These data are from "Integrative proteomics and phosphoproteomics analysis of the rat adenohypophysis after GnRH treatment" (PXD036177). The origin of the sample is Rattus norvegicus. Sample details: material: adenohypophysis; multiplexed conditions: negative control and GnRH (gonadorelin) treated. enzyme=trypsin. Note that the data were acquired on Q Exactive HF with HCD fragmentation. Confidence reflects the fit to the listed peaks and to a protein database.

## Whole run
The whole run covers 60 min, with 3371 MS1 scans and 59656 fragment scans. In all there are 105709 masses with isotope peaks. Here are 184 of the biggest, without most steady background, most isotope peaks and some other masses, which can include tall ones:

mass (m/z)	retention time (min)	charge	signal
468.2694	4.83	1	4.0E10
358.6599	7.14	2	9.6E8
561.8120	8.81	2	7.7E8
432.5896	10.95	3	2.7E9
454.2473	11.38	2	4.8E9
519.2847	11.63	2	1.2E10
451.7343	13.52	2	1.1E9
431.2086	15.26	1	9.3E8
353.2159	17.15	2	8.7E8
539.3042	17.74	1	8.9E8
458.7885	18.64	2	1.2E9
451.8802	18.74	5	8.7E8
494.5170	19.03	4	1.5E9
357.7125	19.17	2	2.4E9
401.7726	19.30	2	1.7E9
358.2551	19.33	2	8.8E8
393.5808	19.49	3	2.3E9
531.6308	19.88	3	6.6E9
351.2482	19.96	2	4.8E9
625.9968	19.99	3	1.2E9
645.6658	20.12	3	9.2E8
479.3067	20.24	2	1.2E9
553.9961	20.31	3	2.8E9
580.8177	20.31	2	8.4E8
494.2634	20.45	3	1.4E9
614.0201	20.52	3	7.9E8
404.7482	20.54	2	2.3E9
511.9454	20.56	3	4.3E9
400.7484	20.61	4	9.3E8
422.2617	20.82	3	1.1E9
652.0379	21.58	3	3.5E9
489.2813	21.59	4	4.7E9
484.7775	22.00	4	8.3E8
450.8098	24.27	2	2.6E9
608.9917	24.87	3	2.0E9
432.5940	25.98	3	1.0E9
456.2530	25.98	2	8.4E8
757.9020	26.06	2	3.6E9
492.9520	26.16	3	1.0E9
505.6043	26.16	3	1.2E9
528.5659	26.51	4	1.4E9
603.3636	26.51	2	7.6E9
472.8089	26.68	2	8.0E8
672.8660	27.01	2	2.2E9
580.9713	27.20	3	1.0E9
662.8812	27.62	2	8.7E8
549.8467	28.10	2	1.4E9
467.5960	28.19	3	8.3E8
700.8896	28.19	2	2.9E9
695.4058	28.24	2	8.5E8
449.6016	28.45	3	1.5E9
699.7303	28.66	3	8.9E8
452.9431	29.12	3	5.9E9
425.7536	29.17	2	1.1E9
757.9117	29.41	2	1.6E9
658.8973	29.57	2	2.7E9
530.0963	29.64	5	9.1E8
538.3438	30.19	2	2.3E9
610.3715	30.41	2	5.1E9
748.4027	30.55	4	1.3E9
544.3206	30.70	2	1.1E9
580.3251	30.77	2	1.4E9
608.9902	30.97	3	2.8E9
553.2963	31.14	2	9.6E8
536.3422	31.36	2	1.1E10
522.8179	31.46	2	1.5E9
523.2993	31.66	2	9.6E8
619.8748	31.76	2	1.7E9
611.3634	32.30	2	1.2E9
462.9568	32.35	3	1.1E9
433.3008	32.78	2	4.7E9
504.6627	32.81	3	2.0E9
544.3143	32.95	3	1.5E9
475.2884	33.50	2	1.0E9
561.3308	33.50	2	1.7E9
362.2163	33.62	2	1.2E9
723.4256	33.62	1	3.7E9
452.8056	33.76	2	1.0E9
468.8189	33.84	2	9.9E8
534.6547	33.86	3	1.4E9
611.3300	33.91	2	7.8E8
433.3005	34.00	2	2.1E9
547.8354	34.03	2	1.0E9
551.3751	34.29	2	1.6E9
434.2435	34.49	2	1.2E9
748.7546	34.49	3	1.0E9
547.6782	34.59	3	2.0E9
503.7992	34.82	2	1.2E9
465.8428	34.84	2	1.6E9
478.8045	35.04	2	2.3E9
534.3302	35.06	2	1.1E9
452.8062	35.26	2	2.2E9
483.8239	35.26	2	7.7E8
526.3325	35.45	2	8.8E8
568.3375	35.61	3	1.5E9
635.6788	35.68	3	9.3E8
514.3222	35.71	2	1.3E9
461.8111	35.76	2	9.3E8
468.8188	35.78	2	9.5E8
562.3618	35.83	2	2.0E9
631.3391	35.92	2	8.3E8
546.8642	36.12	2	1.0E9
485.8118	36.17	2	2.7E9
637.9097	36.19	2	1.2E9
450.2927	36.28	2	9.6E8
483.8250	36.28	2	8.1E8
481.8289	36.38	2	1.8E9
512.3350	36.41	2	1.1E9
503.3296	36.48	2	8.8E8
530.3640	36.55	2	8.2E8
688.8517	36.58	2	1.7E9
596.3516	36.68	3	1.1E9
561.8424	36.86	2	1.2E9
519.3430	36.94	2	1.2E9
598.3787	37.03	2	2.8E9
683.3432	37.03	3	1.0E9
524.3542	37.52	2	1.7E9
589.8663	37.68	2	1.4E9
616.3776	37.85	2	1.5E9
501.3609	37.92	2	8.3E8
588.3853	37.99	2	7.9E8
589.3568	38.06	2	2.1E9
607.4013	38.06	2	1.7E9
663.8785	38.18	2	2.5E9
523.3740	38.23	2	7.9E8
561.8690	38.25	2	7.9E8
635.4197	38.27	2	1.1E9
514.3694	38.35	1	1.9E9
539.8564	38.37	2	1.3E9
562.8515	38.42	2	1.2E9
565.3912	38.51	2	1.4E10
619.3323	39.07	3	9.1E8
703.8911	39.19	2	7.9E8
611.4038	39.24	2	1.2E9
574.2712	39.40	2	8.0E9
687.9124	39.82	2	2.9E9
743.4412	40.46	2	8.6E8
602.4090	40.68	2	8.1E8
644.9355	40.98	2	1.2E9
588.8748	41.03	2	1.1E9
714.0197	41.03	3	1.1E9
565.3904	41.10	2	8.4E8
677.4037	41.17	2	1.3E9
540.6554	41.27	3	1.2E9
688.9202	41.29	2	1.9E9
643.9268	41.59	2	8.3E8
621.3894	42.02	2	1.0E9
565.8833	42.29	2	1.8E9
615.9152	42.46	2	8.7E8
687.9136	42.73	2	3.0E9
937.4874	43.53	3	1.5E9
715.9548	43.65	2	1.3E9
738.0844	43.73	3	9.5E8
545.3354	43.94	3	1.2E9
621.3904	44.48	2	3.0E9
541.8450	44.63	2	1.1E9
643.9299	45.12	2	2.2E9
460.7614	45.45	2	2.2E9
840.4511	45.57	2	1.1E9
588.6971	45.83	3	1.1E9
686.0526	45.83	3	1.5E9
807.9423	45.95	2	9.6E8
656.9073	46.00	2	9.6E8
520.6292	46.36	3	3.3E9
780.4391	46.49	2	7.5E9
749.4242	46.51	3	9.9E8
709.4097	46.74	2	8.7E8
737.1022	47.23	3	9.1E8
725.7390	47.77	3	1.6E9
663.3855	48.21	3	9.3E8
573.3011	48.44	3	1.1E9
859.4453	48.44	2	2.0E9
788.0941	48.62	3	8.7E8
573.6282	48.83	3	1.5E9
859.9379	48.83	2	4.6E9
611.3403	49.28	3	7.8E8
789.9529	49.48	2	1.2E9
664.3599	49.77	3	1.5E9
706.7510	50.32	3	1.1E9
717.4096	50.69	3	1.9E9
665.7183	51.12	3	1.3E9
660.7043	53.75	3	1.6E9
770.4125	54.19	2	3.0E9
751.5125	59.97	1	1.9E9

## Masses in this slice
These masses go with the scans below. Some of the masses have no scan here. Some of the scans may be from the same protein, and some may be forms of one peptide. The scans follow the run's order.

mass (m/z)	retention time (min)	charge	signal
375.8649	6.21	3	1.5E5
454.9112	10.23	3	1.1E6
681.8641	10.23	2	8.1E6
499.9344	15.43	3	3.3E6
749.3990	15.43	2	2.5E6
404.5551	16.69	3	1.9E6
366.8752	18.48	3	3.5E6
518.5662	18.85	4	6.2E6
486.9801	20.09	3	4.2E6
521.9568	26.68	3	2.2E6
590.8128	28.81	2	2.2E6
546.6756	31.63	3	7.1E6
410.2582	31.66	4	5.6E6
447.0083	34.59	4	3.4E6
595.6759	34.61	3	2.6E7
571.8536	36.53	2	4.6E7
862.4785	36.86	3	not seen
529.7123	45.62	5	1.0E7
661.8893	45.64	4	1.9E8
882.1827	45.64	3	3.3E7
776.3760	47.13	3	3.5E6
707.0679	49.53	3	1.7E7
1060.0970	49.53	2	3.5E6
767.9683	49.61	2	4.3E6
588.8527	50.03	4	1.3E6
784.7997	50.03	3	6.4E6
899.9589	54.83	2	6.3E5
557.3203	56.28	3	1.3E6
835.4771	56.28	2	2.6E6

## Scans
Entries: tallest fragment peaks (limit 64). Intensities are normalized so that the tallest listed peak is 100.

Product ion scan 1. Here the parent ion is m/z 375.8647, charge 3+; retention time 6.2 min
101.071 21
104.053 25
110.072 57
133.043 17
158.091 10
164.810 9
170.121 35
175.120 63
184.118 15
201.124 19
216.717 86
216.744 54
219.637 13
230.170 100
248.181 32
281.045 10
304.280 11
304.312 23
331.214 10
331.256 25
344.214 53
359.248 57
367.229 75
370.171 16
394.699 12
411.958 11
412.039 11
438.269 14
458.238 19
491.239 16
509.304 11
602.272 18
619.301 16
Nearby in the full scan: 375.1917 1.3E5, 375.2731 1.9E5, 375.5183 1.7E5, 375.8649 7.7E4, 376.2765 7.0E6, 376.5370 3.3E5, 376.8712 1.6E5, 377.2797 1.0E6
Identified fragments: no assignments
Proposed sequence: no peptide assigned

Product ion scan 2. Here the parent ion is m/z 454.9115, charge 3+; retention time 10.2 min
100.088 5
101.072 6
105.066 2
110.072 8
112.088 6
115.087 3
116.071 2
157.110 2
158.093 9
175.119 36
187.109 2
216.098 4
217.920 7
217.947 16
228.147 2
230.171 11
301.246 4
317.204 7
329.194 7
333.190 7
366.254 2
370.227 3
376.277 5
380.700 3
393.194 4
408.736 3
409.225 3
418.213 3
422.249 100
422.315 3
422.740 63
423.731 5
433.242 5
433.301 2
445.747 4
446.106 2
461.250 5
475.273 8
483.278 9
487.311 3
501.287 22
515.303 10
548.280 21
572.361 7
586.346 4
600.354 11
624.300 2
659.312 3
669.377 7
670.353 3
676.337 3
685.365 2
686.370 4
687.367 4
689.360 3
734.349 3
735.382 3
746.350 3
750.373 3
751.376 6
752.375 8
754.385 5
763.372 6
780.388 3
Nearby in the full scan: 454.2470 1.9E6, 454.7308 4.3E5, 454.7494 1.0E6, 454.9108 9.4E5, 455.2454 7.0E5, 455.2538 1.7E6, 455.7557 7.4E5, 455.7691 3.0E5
Identified fragments:
101.072,imm Q
112.088,imm R-NH3
157.110,y1-H2O
158.093,y1-NH3
175.119,y1
230.171,whole tag
317.204,b1
333.190,y3
461.250,y4
483.278,b3-H2O
501.287,b3
548.280,y5
572.361,a4
600.354,b4
659.312,y6-NH3
669.377,b5-H2O
676.337,y6
746.350,y7-NH3
763.372,y7
Proposed sequence: (tmt)-SPSVSQSQASR
Reliability: confident, 99%

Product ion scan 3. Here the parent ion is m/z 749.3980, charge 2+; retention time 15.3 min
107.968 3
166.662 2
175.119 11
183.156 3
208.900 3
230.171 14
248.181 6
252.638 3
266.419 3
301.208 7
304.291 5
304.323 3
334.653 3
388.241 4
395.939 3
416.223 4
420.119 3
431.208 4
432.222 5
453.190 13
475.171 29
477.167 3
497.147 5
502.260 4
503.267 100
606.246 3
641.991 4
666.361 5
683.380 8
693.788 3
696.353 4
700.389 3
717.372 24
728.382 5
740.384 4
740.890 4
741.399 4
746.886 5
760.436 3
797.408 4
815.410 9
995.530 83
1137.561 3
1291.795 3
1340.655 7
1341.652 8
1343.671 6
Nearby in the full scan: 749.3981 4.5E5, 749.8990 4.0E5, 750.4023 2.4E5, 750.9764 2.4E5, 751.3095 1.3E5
Identified fragments:
175.119,y1
230.171,whole tag
301.208,b1
388.241,b2
503.267,b3
666.361,y6-NH3
683.380,y6
700.389,a5
728.382,b5
740.384,p-H2O 2+
740.890,p-NH3 2+
797.408,b6-H2O
815.410,b6
995.530,y9
Proposed sequence: (tmt)-ASDPQSPPQVSR
Reliability: confident, 99%

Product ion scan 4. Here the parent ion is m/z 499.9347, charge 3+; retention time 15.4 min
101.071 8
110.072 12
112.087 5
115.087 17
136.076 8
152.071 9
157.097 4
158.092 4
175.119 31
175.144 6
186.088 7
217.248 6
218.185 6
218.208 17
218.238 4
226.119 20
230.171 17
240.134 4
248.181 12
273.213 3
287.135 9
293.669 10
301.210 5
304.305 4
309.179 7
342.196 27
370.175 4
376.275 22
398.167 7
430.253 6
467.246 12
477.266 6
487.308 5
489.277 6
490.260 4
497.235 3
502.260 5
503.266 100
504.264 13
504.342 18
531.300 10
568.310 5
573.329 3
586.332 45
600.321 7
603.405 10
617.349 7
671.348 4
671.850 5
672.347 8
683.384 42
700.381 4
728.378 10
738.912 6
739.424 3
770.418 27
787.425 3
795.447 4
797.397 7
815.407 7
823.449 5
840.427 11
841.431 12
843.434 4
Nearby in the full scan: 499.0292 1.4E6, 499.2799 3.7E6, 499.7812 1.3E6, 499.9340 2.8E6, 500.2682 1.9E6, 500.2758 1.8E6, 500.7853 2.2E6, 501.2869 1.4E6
Same neutral mass as scan 3, at another charge and at about the same time. The peaks in common include scan 3's b1, b3, b5, b6, y1 and y6.
Identified fragments:
101.071,imm Q
112.087,imm R-NH3
158.092,y1-NH3
175.119,y1
226.119,internal PQ
230.171,whole tag
273.213,a1
293.669,y5 2+
301.210,b1
342.196,y6 2+
489.277,y4
503.266,b3
586.332,y5
600.321,b4
683.384,y6
700.381,a5
728.378,b5
770.418,y7
797.397,b6-H2O
815.407,b6
Proposed sequence: (tmt)-ASDPQSPPQVSR
Reliability: confident, 99%

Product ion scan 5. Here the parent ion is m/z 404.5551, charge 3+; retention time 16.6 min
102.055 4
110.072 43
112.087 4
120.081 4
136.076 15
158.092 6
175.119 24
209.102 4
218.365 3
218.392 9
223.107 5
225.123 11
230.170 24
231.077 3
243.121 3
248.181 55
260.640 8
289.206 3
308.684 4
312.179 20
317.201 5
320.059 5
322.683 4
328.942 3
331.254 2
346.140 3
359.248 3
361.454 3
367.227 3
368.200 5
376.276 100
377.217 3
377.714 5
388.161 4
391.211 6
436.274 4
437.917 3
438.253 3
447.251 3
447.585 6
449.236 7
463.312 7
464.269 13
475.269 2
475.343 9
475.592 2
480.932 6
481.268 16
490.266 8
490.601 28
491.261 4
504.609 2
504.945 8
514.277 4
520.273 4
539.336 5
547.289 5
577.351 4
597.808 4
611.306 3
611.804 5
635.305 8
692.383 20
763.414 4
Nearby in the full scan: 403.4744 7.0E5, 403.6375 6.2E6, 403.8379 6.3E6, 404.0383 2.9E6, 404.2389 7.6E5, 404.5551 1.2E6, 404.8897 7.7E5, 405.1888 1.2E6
Identified fragments:
110.072,imm H
112.087,imm R-NH3
120.081,imm F
158.092,y1-NH3
175.119,y1
225.123,y3 2+
230.170,whole tag
260.640,y4 2+
289.206,a1
312.179,y2
317.201,b1
436.274,a2
449.236,y3
464.269,b2
520.273,y4
577.351,b3
635.305,y5
692.383,b4
763.414,b5
Proposed sequence: (tmt)-SFLN(deam)AHHR
Reliability: confident, 99%

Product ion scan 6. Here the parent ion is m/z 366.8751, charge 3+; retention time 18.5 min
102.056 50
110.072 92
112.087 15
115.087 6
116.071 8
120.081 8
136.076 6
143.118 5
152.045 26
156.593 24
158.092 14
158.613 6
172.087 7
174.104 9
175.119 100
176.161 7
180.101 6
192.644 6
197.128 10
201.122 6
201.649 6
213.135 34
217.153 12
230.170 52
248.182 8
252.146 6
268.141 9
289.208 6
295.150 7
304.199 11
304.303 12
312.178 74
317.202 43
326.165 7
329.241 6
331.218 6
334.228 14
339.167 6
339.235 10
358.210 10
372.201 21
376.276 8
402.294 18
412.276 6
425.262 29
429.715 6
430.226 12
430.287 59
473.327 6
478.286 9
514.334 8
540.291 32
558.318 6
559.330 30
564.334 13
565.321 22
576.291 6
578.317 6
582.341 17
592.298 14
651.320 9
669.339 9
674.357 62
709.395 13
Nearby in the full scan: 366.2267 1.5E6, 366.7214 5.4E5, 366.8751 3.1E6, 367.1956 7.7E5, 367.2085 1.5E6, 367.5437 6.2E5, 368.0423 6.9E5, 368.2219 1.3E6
Identified fragments:
102.056,imm E
110.072,imm H
112.087,imm R-NH3
156.593,y2 2+
158.092,y1-NH3
175.119,y1
213.135,y3 2+
230.170,whole tag
289.208,a1
295.150,y2-NH3
312.178,y2
317.202,b1
326.165,y5-H2O 2+
402.294,a2
412.276,b2-H2O
425.262,y3
430.287,b2
540.291,y4
559.330,b3
651.320,y5-H2O
669.339,y5
674.357,b4
Proposed sequence: (tmt)-SIEDLHR
Reliability: confident, 99%

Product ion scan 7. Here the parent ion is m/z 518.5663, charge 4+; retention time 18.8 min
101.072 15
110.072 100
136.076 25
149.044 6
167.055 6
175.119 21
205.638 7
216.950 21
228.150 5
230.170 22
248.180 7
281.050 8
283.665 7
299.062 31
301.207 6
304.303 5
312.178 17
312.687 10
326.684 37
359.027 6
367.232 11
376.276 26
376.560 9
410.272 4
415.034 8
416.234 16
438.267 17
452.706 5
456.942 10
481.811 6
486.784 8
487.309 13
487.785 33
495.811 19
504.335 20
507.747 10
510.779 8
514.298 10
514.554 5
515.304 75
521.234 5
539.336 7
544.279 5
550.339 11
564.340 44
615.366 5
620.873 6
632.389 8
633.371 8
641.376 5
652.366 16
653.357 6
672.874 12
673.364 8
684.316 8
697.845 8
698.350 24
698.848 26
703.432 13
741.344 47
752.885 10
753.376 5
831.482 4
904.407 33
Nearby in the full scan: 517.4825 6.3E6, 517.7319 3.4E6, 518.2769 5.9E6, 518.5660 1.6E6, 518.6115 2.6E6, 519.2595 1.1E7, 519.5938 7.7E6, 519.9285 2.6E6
Identified fragments:
101.072,imm Q
110.072,imm H
230.170,whole tag
376.276,y1
376.560,b5 3+
456.942,b7 3+
487.309,y2-NH3
495.811,b4 2+
504.335,y2
564.340,b5 2+
615.366,y3-NH3
620.873,b6 2+
632.389,y3
703.432,y4
831.482,y5
Proposed sequence: (tmt)-K(tmt)FQQHIQAQQK(tmt)
Reliability: confident, 99%
Another precursor seems to contribute: (tmt)-DAVHYGGWEHR, charge 3, m/z 519.26; its peaks: y1 175.119, y2 312.178, b2 416.234, b3 515.304, y5 684.316, y6 741.344, y7 904.407

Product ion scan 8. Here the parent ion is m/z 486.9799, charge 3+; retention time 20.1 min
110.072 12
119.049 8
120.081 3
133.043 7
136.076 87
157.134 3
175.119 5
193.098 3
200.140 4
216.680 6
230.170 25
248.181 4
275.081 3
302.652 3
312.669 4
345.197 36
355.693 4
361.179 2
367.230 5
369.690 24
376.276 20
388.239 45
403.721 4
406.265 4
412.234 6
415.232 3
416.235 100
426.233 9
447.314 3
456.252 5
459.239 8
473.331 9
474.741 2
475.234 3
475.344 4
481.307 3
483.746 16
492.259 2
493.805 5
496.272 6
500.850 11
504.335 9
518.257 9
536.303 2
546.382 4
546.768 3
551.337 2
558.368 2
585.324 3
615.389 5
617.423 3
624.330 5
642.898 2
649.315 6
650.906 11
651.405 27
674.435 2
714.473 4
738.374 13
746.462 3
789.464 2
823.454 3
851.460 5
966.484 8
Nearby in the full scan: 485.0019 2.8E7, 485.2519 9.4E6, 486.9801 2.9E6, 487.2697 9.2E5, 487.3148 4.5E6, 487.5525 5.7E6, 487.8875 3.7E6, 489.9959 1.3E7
Identified fragments:
230.170,whole tag
376.276,y1
459.239,b2
473.331,y2
481.307,p-NH3 3+
493.805,b5 2+
500.850,y5 2+
558.368,y6 2+
Proposed sequence: (tmt)-NDGLK(tmt)PK(tmt)
Reliability: probable, 90%
Another precursor seems to contribute: (tmt)-SM(ox)ANPPAAVK(tmt), charge 3, m/z 487.28; its peaks: y2 475.344, y3 546.382, y4 617.423, b4 649.315, y5 714.473

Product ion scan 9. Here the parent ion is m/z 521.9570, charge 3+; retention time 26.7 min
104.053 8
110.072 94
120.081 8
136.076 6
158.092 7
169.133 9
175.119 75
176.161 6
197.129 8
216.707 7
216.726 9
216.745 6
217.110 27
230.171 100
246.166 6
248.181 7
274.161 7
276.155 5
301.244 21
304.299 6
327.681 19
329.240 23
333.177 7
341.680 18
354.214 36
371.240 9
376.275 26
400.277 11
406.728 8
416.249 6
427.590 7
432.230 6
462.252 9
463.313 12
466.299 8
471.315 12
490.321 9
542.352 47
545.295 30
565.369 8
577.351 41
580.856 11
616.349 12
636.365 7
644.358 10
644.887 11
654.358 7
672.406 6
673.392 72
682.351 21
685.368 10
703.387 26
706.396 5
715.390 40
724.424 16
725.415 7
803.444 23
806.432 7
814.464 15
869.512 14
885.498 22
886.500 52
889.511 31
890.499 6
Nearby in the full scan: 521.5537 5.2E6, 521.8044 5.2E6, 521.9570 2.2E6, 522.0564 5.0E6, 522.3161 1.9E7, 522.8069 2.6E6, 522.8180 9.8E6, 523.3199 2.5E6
Identified fragments:
110.072,imm H
120.081,imm F
230.171,whole tag
376.275,y1
432.230,b2
490.321,y2
577.351,y3
616.349,b4
685.368,b5-H2O
703.387,b5
706.396,y4-H2O
724.424,y4
Proposed sequence: (tmt)-SDIASHFSNK(tmt)
Reliability: confident, 99%
Another precursor seems to contribute: (tmt)-VAAAMPVR, charge 2, m/z 522.32; its peaks: y1 175.119, y3 371.240, b2 400.277, b3 471.315, b4 542.352, y6 644.358, b5 673.392, y7 715.390, b7 869.512

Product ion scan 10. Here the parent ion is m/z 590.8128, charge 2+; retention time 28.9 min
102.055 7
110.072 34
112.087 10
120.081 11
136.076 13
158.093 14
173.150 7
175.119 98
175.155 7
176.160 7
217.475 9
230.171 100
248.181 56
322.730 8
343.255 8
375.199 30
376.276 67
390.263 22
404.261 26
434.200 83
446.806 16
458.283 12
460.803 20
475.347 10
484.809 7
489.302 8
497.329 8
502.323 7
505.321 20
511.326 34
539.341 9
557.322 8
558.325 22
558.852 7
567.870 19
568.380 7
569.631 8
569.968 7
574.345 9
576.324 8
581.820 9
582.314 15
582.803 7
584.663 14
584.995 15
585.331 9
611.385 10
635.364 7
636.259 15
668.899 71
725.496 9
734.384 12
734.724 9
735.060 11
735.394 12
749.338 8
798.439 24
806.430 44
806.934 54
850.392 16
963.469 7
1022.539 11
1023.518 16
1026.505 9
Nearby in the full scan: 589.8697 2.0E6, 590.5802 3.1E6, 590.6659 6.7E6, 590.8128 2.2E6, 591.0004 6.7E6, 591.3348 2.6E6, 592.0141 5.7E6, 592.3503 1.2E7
Identified fragments: no assignments
Proposed sequence: unknown

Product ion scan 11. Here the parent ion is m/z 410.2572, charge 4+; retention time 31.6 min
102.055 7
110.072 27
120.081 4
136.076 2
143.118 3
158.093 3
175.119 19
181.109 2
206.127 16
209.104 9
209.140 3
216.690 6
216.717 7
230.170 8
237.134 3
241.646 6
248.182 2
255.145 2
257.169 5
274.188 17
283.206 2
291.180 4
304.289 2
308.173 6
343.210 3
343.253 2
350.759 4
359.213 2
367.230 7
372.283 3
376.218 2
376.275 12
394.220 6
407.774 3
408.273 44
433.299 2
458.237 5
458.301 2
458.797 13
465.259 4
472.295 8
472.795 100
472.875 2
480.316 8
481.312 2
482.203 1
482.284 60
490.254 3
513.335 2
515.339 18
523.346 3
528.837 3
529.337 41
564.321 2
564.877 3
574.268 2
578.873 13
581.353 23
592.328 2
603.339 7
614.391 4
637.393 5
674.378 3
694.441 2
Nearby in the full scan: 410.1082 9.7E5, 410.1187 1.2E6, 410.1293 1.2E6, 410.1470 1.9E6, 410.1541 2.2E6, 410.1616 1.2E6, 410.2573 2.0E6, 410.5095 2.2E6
Identified fragments:
102.055,imm E
110.072,imm H
158.093,y1-NH3
175.119,y1
181.109,internal AH-CO
206.127,y3 2+
209.104,internal AH
209.140,internal HV-CO
230.170,whole tag
237.134,internal HV
241.646,y4 2+
274.188,y2
291.180,y5 2+
308.173,internal VAH
343.253,b1
350.759,b2 2+
394.220,y3-NH3
408.273,b3 2+
465.259,y4-NH3
472.795,b4 2+
482.284,y4
529.337,b5 2+
564.321,y5-NH3
578.873,b6 2+
581.353,y5
614.391,b7 2+
694.441,y6
Proposed sequence: (tmt)-LK(tmt)DEIVAHVR
Reliability: confident, 99%

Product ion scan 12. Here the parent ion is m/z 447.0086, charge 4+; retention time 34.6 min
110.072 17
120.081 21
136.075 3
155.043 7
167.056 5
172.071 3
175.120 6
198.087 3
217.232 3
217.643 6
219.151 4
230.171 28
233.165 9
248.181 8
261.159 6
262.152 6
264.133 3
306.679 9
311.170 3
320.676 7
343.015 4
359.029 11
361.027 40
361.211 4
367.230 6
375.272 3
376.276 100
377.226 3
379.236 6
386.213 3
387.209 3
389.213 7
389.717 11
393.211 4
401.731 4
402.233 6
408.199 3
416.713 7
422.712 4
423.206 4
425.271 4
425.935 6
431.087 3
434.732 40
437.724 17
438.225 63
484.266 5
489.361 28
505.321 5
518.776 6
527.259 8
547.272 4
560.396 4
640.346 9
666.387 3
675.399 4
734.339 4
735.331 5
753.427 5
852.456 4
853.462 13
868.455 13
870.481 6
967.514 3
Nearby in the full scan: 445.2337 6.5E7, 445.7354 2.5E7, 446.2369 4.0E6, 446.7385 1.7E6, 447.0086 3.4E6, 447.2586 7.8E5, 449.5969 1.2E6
Identified fragments:
110.072,imm H
230.171,whole tag
264.133,b2 2+
320.676,b3 2+
367.230,b1
376.276,y1
387.209,internal C(cam)IL
434.732,b5 2+
484.266,b6 2+
489.361,y2
518.776,b7-H2O 2+
527.259,b2
560.396,y3
640.346,b3
753.427,b4
868.455,b5
967.514,b6
Proposed sequence: (tmt)-HC(cam)ILDVSGNAIK(tmt)
Reliability: confident, 99%

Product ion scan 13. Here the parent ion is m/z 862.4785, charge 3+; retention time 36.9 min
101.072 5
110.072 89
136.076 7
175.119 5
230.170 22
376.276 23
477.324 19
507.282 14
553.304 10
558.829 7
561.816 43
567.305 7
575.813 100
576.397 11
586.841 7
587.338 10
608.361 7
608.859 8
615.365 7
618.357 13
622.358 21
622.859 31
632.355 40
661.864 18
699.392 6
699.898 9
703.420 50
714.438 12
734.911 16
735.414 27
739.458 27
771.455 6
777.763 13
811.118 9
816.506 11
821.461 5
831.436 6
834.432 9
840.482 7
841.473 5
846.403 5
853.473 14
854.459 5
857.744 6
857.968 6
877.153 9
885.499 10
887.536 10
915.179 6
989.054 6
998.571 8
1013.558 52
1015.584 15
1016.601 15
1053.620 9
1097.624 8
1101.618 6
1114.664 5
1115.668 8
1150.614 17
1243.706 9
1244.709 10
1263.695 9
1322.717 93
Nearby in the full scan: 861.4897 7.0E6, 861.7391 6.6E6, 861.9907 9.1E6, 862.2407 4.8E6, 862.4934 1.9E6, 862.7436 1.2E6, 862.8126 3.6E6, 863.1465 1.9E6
Identified fragments:
101.072,imm Q
110.072,imm H
136.076,imm Y
230.170,whole tag
376.276,y1
477.324,y2
567.305,b10-NH3 2+
575.813,b10 2+
576.397,y3
615.365,b5
632.355,b11 2+
661.864,y10 2+
714.438,b6
739.458,y4
771.455,b7
885.499,b8
1013.558,b9
1053.620,y7
1150.614,b10
1263.695,b11
1322.717,y10
Proposed sequence: (tmt)-SIAGGVGNQHIPGDNSIYVTK(tmt)
Reliability: confident, 99%

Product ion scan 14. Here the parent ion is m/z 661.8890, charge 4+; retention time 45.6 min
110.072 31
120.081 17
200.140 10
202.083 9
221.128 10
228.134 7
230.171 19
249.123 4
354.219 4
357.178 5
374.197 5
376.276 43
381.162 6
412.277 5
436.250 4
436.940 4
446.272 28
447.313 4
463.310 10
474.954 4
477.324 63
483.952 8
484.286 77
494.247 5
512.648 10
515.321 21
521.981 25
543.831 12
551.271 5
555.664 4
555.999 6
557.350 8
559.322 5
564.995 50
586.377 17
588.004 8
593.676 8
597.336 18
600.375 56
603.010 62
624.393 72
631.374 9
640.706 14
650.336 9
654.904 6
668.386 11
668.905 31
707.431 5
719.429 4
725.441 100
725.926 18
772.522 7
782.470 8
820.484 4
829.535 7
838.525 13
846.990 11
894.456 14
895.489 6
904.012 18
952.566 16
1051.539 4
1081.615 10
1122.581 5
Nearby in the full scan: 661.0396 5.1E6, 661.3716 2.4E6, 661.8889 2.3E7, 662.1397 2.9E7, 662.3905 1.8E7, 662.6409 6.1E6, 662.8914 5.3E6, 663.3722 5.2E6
Identified fragments:
110.072,imm H
120.081,imm F
200.140,internal NL-CO
221.128,internal TF-CO
228.134,internal NL
230.171,whole tag
249.123,internal TF
354.219,y4-H2O 2+
357.178,internal NLE
376.276,y1
446.272,b8 3+
477.324,y2
484.286,b9 3+
515.321,b5 2+
521.981,b10 3+
543.831,b6 2+
557.350,b3
564.995,b11 3+
586.377,internal IDK(tmt)
600.375,b7 2+
603.010,b12 3+
624.393,y3
640.706,b13 3+
668.905,b8 2+
707.431,y4-H2O
725.441,y4
725.926,b9 2+
782.470,b10 2+
838.525,y5
846.990,b11 2+
895.489,b12-NH3 2+
904.012,b12 2+
952.566,y6
1081.615,y7
Proposed sequence: (tmt)-VIDK(tmt)DGIHNLENITFTK(tmt)
Reliability: confident, 99%

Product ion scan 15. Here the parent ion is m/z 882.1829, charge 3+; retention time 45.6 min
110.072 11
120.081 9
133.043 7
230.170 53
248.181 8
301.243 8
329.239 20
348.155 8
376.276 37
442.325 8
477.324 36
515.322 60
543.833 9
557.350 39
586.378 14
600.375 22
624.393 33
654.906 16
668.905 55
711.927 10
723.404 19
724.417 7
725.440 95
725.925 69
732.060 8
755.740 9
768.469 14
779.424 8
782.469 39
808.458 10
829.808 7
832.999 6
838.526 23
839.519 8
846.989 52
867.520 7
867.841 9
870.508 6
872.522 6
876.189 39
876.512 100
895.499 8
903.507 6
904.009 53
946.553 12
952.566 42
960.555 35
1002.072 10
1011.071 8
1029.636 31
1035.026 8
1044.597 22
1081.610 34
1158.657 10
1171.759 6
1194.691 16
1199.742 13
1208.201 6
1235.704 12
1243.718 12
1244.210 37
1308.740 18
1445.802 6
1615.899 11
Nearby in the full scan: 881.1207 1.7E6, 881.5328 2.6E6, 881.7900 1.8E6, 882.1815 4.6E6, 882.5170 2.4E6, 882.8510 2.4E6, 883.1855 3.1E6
Same neutral mass as scan 14, in a different charge state and at about the same time. Shared peaks include that scan's b12 2+, y1, y2, y3, y4, y5, y6 and y7.
Identified fragments:
110.072,imm H
120.081,imm F
230.170,whole tag
301.243,a1
329.239,b1
376.276,y1
442.325,b2
477.324,y2
515.322,b5 2+
543.833,b6 2+
557.350,b3
586.378,internal IDK(tmt)
600.375,b7 2+
624.393,y3
668.905,b8 2+
723.404,y10 2+
725.440,y4
725.925,b9 2+
782.469,b10 2+
808.458,y12 2+
838.526,y5
846.989,b11 2+
876.512,p-NH3 3+
895.499,b12-NH3 2+
904.009,b12 2+
952.566,y6
960.555,b13 2+
1002.072,b14-H2O 2+
1011.071,b14 2+
1029.636,b5
1044.597,y14 2+
1081.610,y7
1158.657,y16 2+
1194.691,y8
1199.742,b7
1308.740,y9
1445.802,y10
1615.899,y12
Proposed sequence: (tmt)-VIDK(tmt)DGIHNLENITFTK(tmt)
Reliability: confident, 99%

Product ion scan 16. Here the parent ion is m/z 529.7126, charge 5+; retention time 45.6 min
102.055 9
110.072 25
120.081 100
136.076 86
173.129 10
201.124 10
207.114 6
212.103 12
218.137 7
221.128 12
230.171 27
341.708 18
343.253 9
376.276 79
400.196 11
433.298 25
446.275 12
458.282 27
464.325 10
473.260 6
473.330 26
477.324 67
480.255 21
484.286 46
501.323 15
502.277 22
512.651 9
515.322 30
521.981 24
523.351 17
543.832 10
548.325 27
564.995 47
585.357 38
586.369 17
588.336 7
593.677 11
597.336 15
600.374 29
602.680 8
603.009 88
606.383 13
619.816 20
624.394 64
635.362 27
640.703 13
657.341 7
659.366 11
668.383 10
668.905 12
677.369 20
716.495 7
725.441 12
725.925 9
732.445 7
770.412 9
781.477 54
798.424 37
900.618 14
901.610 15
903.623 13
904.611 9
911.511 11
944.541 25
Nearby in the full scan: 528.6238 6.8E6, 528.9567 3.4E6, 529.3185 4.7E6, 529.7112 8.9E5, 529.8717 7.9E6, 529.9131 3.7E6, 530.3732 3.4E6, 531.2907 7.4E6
The same neutral mass as scan 15, at another charge and at about the same time. Shared peaks include scan 15's b6 2+, b7 2+, b8 2+, b9 2+, y1, y2, y3 and y4.
Identified fragments:
102.055,imm E
110.072,imm H
120.081,imm F
230.171,whole tag
376.276,y1
446.275,b8 3+
477.324,y2
484.286,b9 3+
515.322,b5 2+
521.981,b10 3+
543.832,b6 2+
564.995,b11 3+
600.374,b7 2+
603.009,b12 3+
606.383,y3-H2O
624.394,y3
640.703,b13 3+
668.905,b8 2+
725.441,y4
725.925,b9 2+
Proposed sequence: (tmt)-VIDK(tmt)DGIHNLENITFTK(tmt)
Reliability: confident, 99%

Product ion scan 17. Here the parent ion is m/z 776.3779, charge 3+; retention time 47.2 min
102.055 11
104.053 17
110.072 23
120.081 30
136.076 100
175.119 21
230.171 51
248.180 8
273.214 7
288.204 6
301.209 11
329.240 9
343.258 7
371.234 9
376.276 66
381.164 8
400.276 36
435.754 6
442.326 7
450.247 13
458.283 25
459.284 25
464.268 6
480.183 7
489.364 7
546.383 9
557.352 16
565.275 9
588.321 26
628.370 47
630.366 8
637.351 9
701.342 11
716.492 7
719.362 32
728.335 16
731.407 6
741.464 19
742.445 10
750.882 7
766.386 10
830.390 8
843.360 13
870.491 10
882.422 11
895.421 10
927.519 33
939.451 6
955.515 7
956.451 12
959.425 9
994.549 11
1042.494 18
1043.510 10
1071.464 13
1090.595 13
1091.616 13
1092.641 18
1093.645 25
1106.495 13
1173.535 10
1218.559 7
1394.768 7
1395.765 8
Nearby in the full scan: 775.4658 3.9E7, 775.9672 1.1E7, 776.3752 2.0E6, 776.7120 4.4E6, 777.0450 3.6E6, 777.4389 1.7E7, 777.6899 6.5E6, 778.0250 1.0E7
Identified fragments:
102.055,imm E
104.053,imm M
110.072,imm H
120.081,imm F
136.076,imm Y
175.119,y1
230.171,whole tag
273.214,a1
288.204,y2
301.209,b1
400.276,b2
628.370,b4
701.342,y5
766.386,y6-CH4SO
830.390,y6
870.491,b6
882.422,b13 2+
927.519,b7
959.425,y7
1042.494,y8-CH4SO
1090.595,b8
1106.495,y8
1173.535,y9-CH4SO
Proposed sequence: (tmt)-AVPMIEGYMFEEHEM(ox)IR
Reliability: confident, 99%

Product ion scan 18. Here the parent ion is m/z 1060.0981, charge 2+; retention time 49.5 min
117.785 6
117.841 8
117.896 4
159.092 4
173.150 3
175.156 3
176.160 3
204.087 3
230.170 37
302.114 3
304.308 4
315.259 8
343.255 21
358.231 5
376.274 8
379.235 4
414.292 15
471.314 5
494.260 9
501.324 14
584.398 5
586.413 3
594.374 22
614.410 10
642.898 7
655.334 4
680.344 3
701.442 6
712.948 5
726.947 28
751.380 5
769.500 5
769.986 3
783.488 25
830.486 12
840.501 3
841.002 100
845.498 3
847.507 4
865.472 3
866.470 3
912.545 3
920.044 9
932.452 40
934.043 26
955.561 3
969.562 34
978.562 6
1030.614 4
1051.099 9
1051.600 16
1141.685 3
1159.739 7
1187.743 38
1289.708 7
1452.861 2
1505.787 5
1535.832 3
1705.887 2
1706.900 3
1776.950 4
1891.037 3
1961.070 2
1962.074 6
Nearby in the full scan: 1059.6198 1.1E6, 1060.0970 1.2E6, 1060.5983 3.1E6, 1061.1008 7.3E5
Identified fragments:
159.092,imm W
230.170,whole tag
302.114,internal DW
315.259,a1
343.255,b1
379.235,internal PPAI
414.292,b2
494.260,internal PPAID
501.324,b3
586.413,a4
594.374,b7 2+
614.410,b4
642.898,b8 2+
680.344,internal PPAIDW
701.442,b5
726.947,b10 2+
783.488,b11 2+
830.486,b6
841.002,b12 2+
932.452,y8
934.043,b13 2+
969.562,b14 2+
1051.099,p-H2O 2+
1051.600,p-H2O 2+ isotope
1187.743,b7
1289.708,y9
1505.787,y11
1776.950,y14
Proposed sequence: (tmt)-LASLSEK(tmt)PPAIDWAY
Reliability: confident, 99%

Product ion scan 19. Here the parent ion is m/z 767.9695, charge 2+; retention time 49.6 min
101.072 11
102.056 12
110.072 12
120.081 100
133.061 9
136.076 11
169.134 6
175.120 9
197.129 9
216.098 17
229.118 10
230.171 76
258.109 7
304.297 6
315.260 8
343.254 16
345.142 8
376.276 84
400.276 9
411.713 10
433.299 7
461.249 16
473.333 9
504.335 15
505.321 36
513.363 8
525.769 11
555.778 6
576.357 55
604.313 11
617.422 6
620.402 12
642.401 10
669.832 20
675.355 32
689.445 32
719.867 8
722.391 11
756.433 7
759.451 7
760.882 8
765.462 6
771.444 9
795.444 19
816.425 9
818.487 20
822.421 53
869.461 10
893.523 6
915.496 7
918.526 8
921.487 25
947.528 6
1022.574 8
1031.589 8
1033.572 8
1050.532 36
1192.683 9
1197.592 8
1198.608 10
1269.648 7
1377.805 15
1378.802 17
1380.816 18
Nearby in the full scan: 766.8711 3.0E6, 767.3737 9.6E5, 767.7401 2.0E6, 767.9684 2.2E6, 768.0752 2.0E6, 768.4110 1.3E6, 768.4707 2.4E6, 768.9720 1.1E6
Identified fragments:
101.072,imm Q
102.056,imm E
120.081,imm F
230.171,whole tag
315.260,a1
343.254,b1
376.276,y1
400.276,b2
504.335,y2
513.363,b3
617.422,y3
642.401,b4
759.451,p-NH3 2+
771.444,b5
893.523,y5
918.526,b6
1022.574,y6
1031.589,b7
1192.683,y8
Proposed sequence: (tmt)-LGLEEFLQK(tmt)
Reliability: confident, 99%

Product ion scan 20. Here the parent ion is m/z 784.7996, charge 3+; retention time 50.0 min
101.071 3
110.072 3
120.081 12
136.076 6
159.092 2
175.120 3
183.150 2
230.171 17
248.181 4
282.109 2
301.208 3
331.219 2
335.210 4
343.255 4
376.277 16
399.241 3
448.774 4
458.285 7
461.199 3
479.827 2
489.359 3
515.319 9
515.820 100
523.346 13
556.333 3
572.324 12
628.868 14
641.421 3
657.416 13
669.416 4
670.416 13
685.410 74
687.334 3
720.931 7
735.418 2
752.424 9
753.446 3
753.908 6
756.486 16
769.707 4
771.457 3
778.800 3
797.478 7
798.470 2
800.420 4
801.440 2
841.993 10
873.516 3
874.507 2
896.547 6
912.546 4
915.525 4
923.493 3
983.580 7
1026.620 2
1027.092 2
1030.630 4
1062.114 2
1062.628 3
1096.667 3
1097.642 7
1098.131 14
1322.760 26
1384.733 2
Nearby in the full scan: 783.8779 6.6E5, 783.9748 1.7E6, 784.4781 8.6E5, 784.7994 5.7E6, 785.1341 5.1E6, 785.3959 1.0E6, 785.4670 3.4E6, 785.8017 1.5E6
Identified fragments:
120.081,imm F
230.171,whole tag
301.208,b1
376.277,y1
515.820,b6 2+
523.346,y2
628.868,b8 2+
670.416,y3
685.410,b9 2+
720.931,b10 2+
778.800,p-H2O 3+
841.993,b12 2+
912.546,y5
915.525,b13 2+
983.580,y6
1030.630,b6
1096.667,y7
1322.760,y9
Proposed sequence: (tmt)-AGSLK(tmt)DPEIAELFFK(tmt)
Reliability: confident, 99%

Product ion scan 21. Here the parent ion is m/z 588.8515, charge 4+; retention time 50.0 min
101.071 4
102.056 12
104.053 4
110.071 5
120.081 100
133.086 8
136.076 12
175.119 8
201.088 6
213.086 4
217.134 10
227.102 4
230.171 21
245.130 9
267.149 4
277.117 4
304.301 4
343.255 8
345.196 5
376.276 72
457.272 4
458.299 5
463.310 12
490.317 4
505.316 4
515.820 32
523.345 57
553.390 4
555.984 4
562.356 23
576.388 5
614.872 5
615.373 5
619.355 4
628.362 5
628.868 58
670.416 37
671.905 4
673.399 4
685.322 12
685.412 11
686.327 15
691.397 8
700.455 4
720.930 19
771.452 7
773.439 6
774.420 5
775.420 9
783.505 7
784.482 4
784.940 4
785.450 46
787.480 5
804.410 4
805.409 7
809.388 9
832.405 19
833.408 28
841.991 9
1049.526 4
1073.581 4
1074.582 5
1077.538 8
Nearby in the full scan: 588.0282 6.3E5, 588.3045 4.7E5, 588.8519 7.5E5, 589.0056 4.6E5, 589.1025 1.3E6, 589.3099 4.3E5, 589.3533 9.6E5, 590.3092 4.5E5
Same neutral mass as scan 20, in a different charge state and at about the same time. Shared peaks include scan 20's b6 2+, b8 2+, b9 2+, b10 2+, b12 2+, y1, y2 and y3.
Identified fragments:
102.056,imm E
120.081,imm F
201.088,internal AE
213.086,internal DP
227.102,internal PE
230.171,whole tag
376.276,y1
515.820,b6 2+
523.345,y2
628.868,b8 2+
670.416,y3
685.412,b9 2+
720.930,b10 2+
783.505,y4
785.450,b11 2+
841.991,b12 2+
Proposed sequence: (tmt)-AGSLK(tmt)DPEIAELFFK(tmt)
Reliability: confident, 99%

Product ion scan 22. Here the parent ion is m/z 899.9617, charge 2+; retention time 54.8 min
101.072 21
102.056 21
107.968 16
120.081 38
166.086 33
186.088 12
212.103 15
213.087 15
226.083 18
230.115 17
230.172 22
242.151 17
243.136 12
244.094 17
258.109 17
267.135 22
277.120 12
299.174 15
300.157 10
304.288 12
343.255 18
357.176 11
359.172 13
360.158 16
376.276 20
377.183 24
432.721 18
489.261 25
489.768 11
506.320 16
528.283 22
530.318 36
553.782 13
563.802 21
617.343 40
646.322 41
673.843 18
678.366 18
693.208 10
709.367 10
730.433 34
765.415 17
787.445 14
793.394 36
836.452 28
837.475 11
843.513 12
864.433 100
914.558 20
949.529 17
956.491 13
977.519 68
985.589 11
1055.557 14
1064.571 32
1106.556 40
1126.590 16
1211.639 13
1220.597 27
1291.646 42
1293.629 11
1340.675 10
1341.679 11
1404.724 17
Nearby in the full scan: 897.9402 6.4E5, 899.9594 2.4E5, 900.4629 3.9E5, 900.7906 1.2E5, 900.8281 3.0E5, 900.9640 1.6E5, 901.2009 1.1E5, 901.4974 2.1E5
Identified fragments:
101.072,imm Q
102.056,imm E
120.081,imm F
166.086,y1
230.172,whole tag
267.135,y2
299.174,internal NAL
300.157,internal DAL
343.255,b1
357.176,internal LEN
377.183,y3-H2O
506.320,b2
678.366,b4
793.394,b5
864.433,b6
949.529,a7
977.519,b7
1106.556,b8
1220.597,b9
1291.646,b10
1404.724,b11
Proposed sequence: (tmt)-LYGDDALENALQTF
Reliability: confident, 99%

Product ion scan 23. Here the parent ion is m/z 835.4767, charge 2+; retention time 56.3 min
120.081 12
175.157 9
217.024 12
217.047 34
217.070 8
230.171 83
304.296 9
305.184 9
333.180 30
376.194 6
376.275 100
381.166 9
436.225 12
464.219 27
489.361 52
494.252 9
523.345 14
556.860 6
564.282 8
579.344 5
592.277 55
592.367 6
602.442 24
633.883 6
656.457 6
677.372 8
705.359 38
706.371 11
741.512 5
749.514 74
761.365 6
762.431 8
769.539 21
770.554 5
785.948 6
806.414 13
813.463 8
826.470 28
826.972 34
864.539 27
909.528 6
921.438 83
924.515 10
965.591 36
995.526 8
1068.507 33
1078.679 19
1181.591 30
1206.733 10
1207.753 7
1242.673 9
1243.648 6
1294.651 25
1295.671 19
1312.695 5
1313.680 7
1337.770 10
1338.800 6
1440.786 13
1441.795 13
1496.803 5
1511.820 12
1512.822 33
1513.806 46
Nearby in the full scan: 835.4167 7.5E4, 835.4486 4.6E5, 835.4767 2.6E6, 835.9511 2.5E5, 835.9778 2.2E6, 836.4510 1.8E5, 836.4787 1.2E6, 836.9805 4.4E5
Identified fragments:
120.081,imm F
230.171,whole tag
376.275,y1
489.361,y2
602.442,y3
749.514,y4
826.470,p-H2O 2+
826.972,p-NH3 2+
921.438,b6
1068.507,b7
1181.591,b8
Proposed sequence: (tmt)-MEALSC(cam)FLIK(tmt)
Reliability: confident, 98%

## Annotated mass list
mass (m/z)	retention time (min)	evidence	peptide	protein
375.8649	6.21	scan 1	no label	-
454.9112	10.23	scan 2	(tmt)-SPSVSQSQASR	Adnp
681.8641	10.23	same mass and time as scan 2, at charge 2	(tmt)-SPSVSQSQASR	Adnp
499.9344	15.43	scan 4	(tmt)-ASDPQSPPQVSR	a variant or close relative of Taok1
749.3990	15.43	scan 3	(tmt)-ASDPQSPPQVSR	a variant or close relative of Taok1
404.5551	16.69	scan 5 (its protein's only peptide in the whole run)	(tmt)-SFLN(deam)AHHR	Gnas (rests on one peptide)
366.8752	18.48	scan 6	(tmt)-SIEDLHR	a variant or close relative of Fmnl3
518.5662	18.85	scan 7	(tmt)-K(tmt)FQQHIQAQQK(tmt)	Taok1
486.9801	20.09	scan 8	(tmt)-NDGLK(tmt)PK(tmt)	Adnp
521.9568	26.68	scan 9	(tmt)-SDIASHFSNK(tmt)	Adnp
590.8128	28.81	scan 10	no label	-
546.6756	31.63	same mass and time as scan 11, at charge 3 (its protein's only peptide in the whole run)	(tmt)-LK(tmt)DEIVAHVR	Ndufaf1 (rests on one peptide)
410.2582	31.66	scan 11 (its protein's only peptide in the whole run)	(tmt)-LK(tmt)DEIVAHVR	Ndufaf1 (rests on one peptide)
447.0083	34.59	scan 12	(tmt)-HC(cam)ILDVSGNAIK(tmt)	Dlg1 (or a close relative)
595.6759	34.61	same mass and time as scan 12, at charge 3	(tmt)-HC(cam)ILDVSGNAIK(tmt)	Dlg1 (or a close relative)
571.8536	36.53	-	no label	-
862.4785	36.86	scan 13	(tmt)-SIAGGVGNQHIPGDNSIYVTK(tmt)	Dlg1 (or a close relative)
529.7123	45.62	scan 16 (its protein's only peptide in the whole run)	(tmt)-VIDK(tmt)DGIHNLENITFTK(tmt)	Psmb2 (rests on one peptide)
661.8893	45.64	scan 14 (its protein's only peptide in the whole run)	(tmt)-VIDK(tmt)DGIHNLENITFTK(tmt)	Psmb2 (rests on one peptide)
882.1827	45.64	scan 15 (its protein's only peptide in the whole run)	(tmt)-VIDK(tmt)DGIHNLENITFTK(tmt)	Psmb2 (rests on one peptide)
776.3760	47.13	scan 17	(tmt)-AVPMIEGYMFEEHEM(ox)IR	Unc45a
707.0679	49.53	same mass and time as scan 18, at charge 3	(tmt)-LASLSEK(tmt)PPAIDWAY	Atp5pd
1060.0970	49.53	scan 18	(tmt)-LASLSEK(tmt)PPAIDWAY	Atp5pd
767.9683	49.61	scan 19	(tmt)-LGLEEFLQK(tmt)	Fmnl3
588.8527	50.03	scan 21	(tmt)-AGSLK(tmt)DPEIAELFFK(tmt)	Taok1
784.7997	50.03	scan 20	(tmt)-AGSLK(tmt)DPEIAELFFK(tmt)	Taok1
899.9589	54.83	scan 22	(tmt)-LYGDDALENALQTF	Xpo7
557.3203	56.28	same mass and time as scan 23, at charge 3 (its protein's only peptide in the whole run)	(tmt)-MEALSC(cam)FLIK(tmt)	Tanc1 (rests on one peptide)
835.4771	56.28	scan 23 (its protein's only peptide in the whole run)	(tmt)-MEALSC(cam)FLIK(tmt)	Tanc1 (rests on one peptide)

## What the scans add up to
- Scans 2, 8 and 9: 3 peptides of Activity-dependent neuroprotector homeobox protein (Adnp, Q9JKL8). These scans cover residues 149-155, 409-419 and 798-807 of its 1103 residues.
- Scans 3, 4, 7, 20 and 21: 3 peptides of Serine/threonine-protein kinase TAO1 (Taok1, O88664) or of its close relatives.
- Scans 6 and 19: 2 peptides of Formin-like 3 (Fmnl3, A0A8I6ART4) or of its close relatives.
- Scans 12 and 13: 2 peptides of Disks large homolog 1 (Dlg1, Q62696). These scans cover residues 331-351 and 812-823 of its 911 residues. Each could also come from a close relative.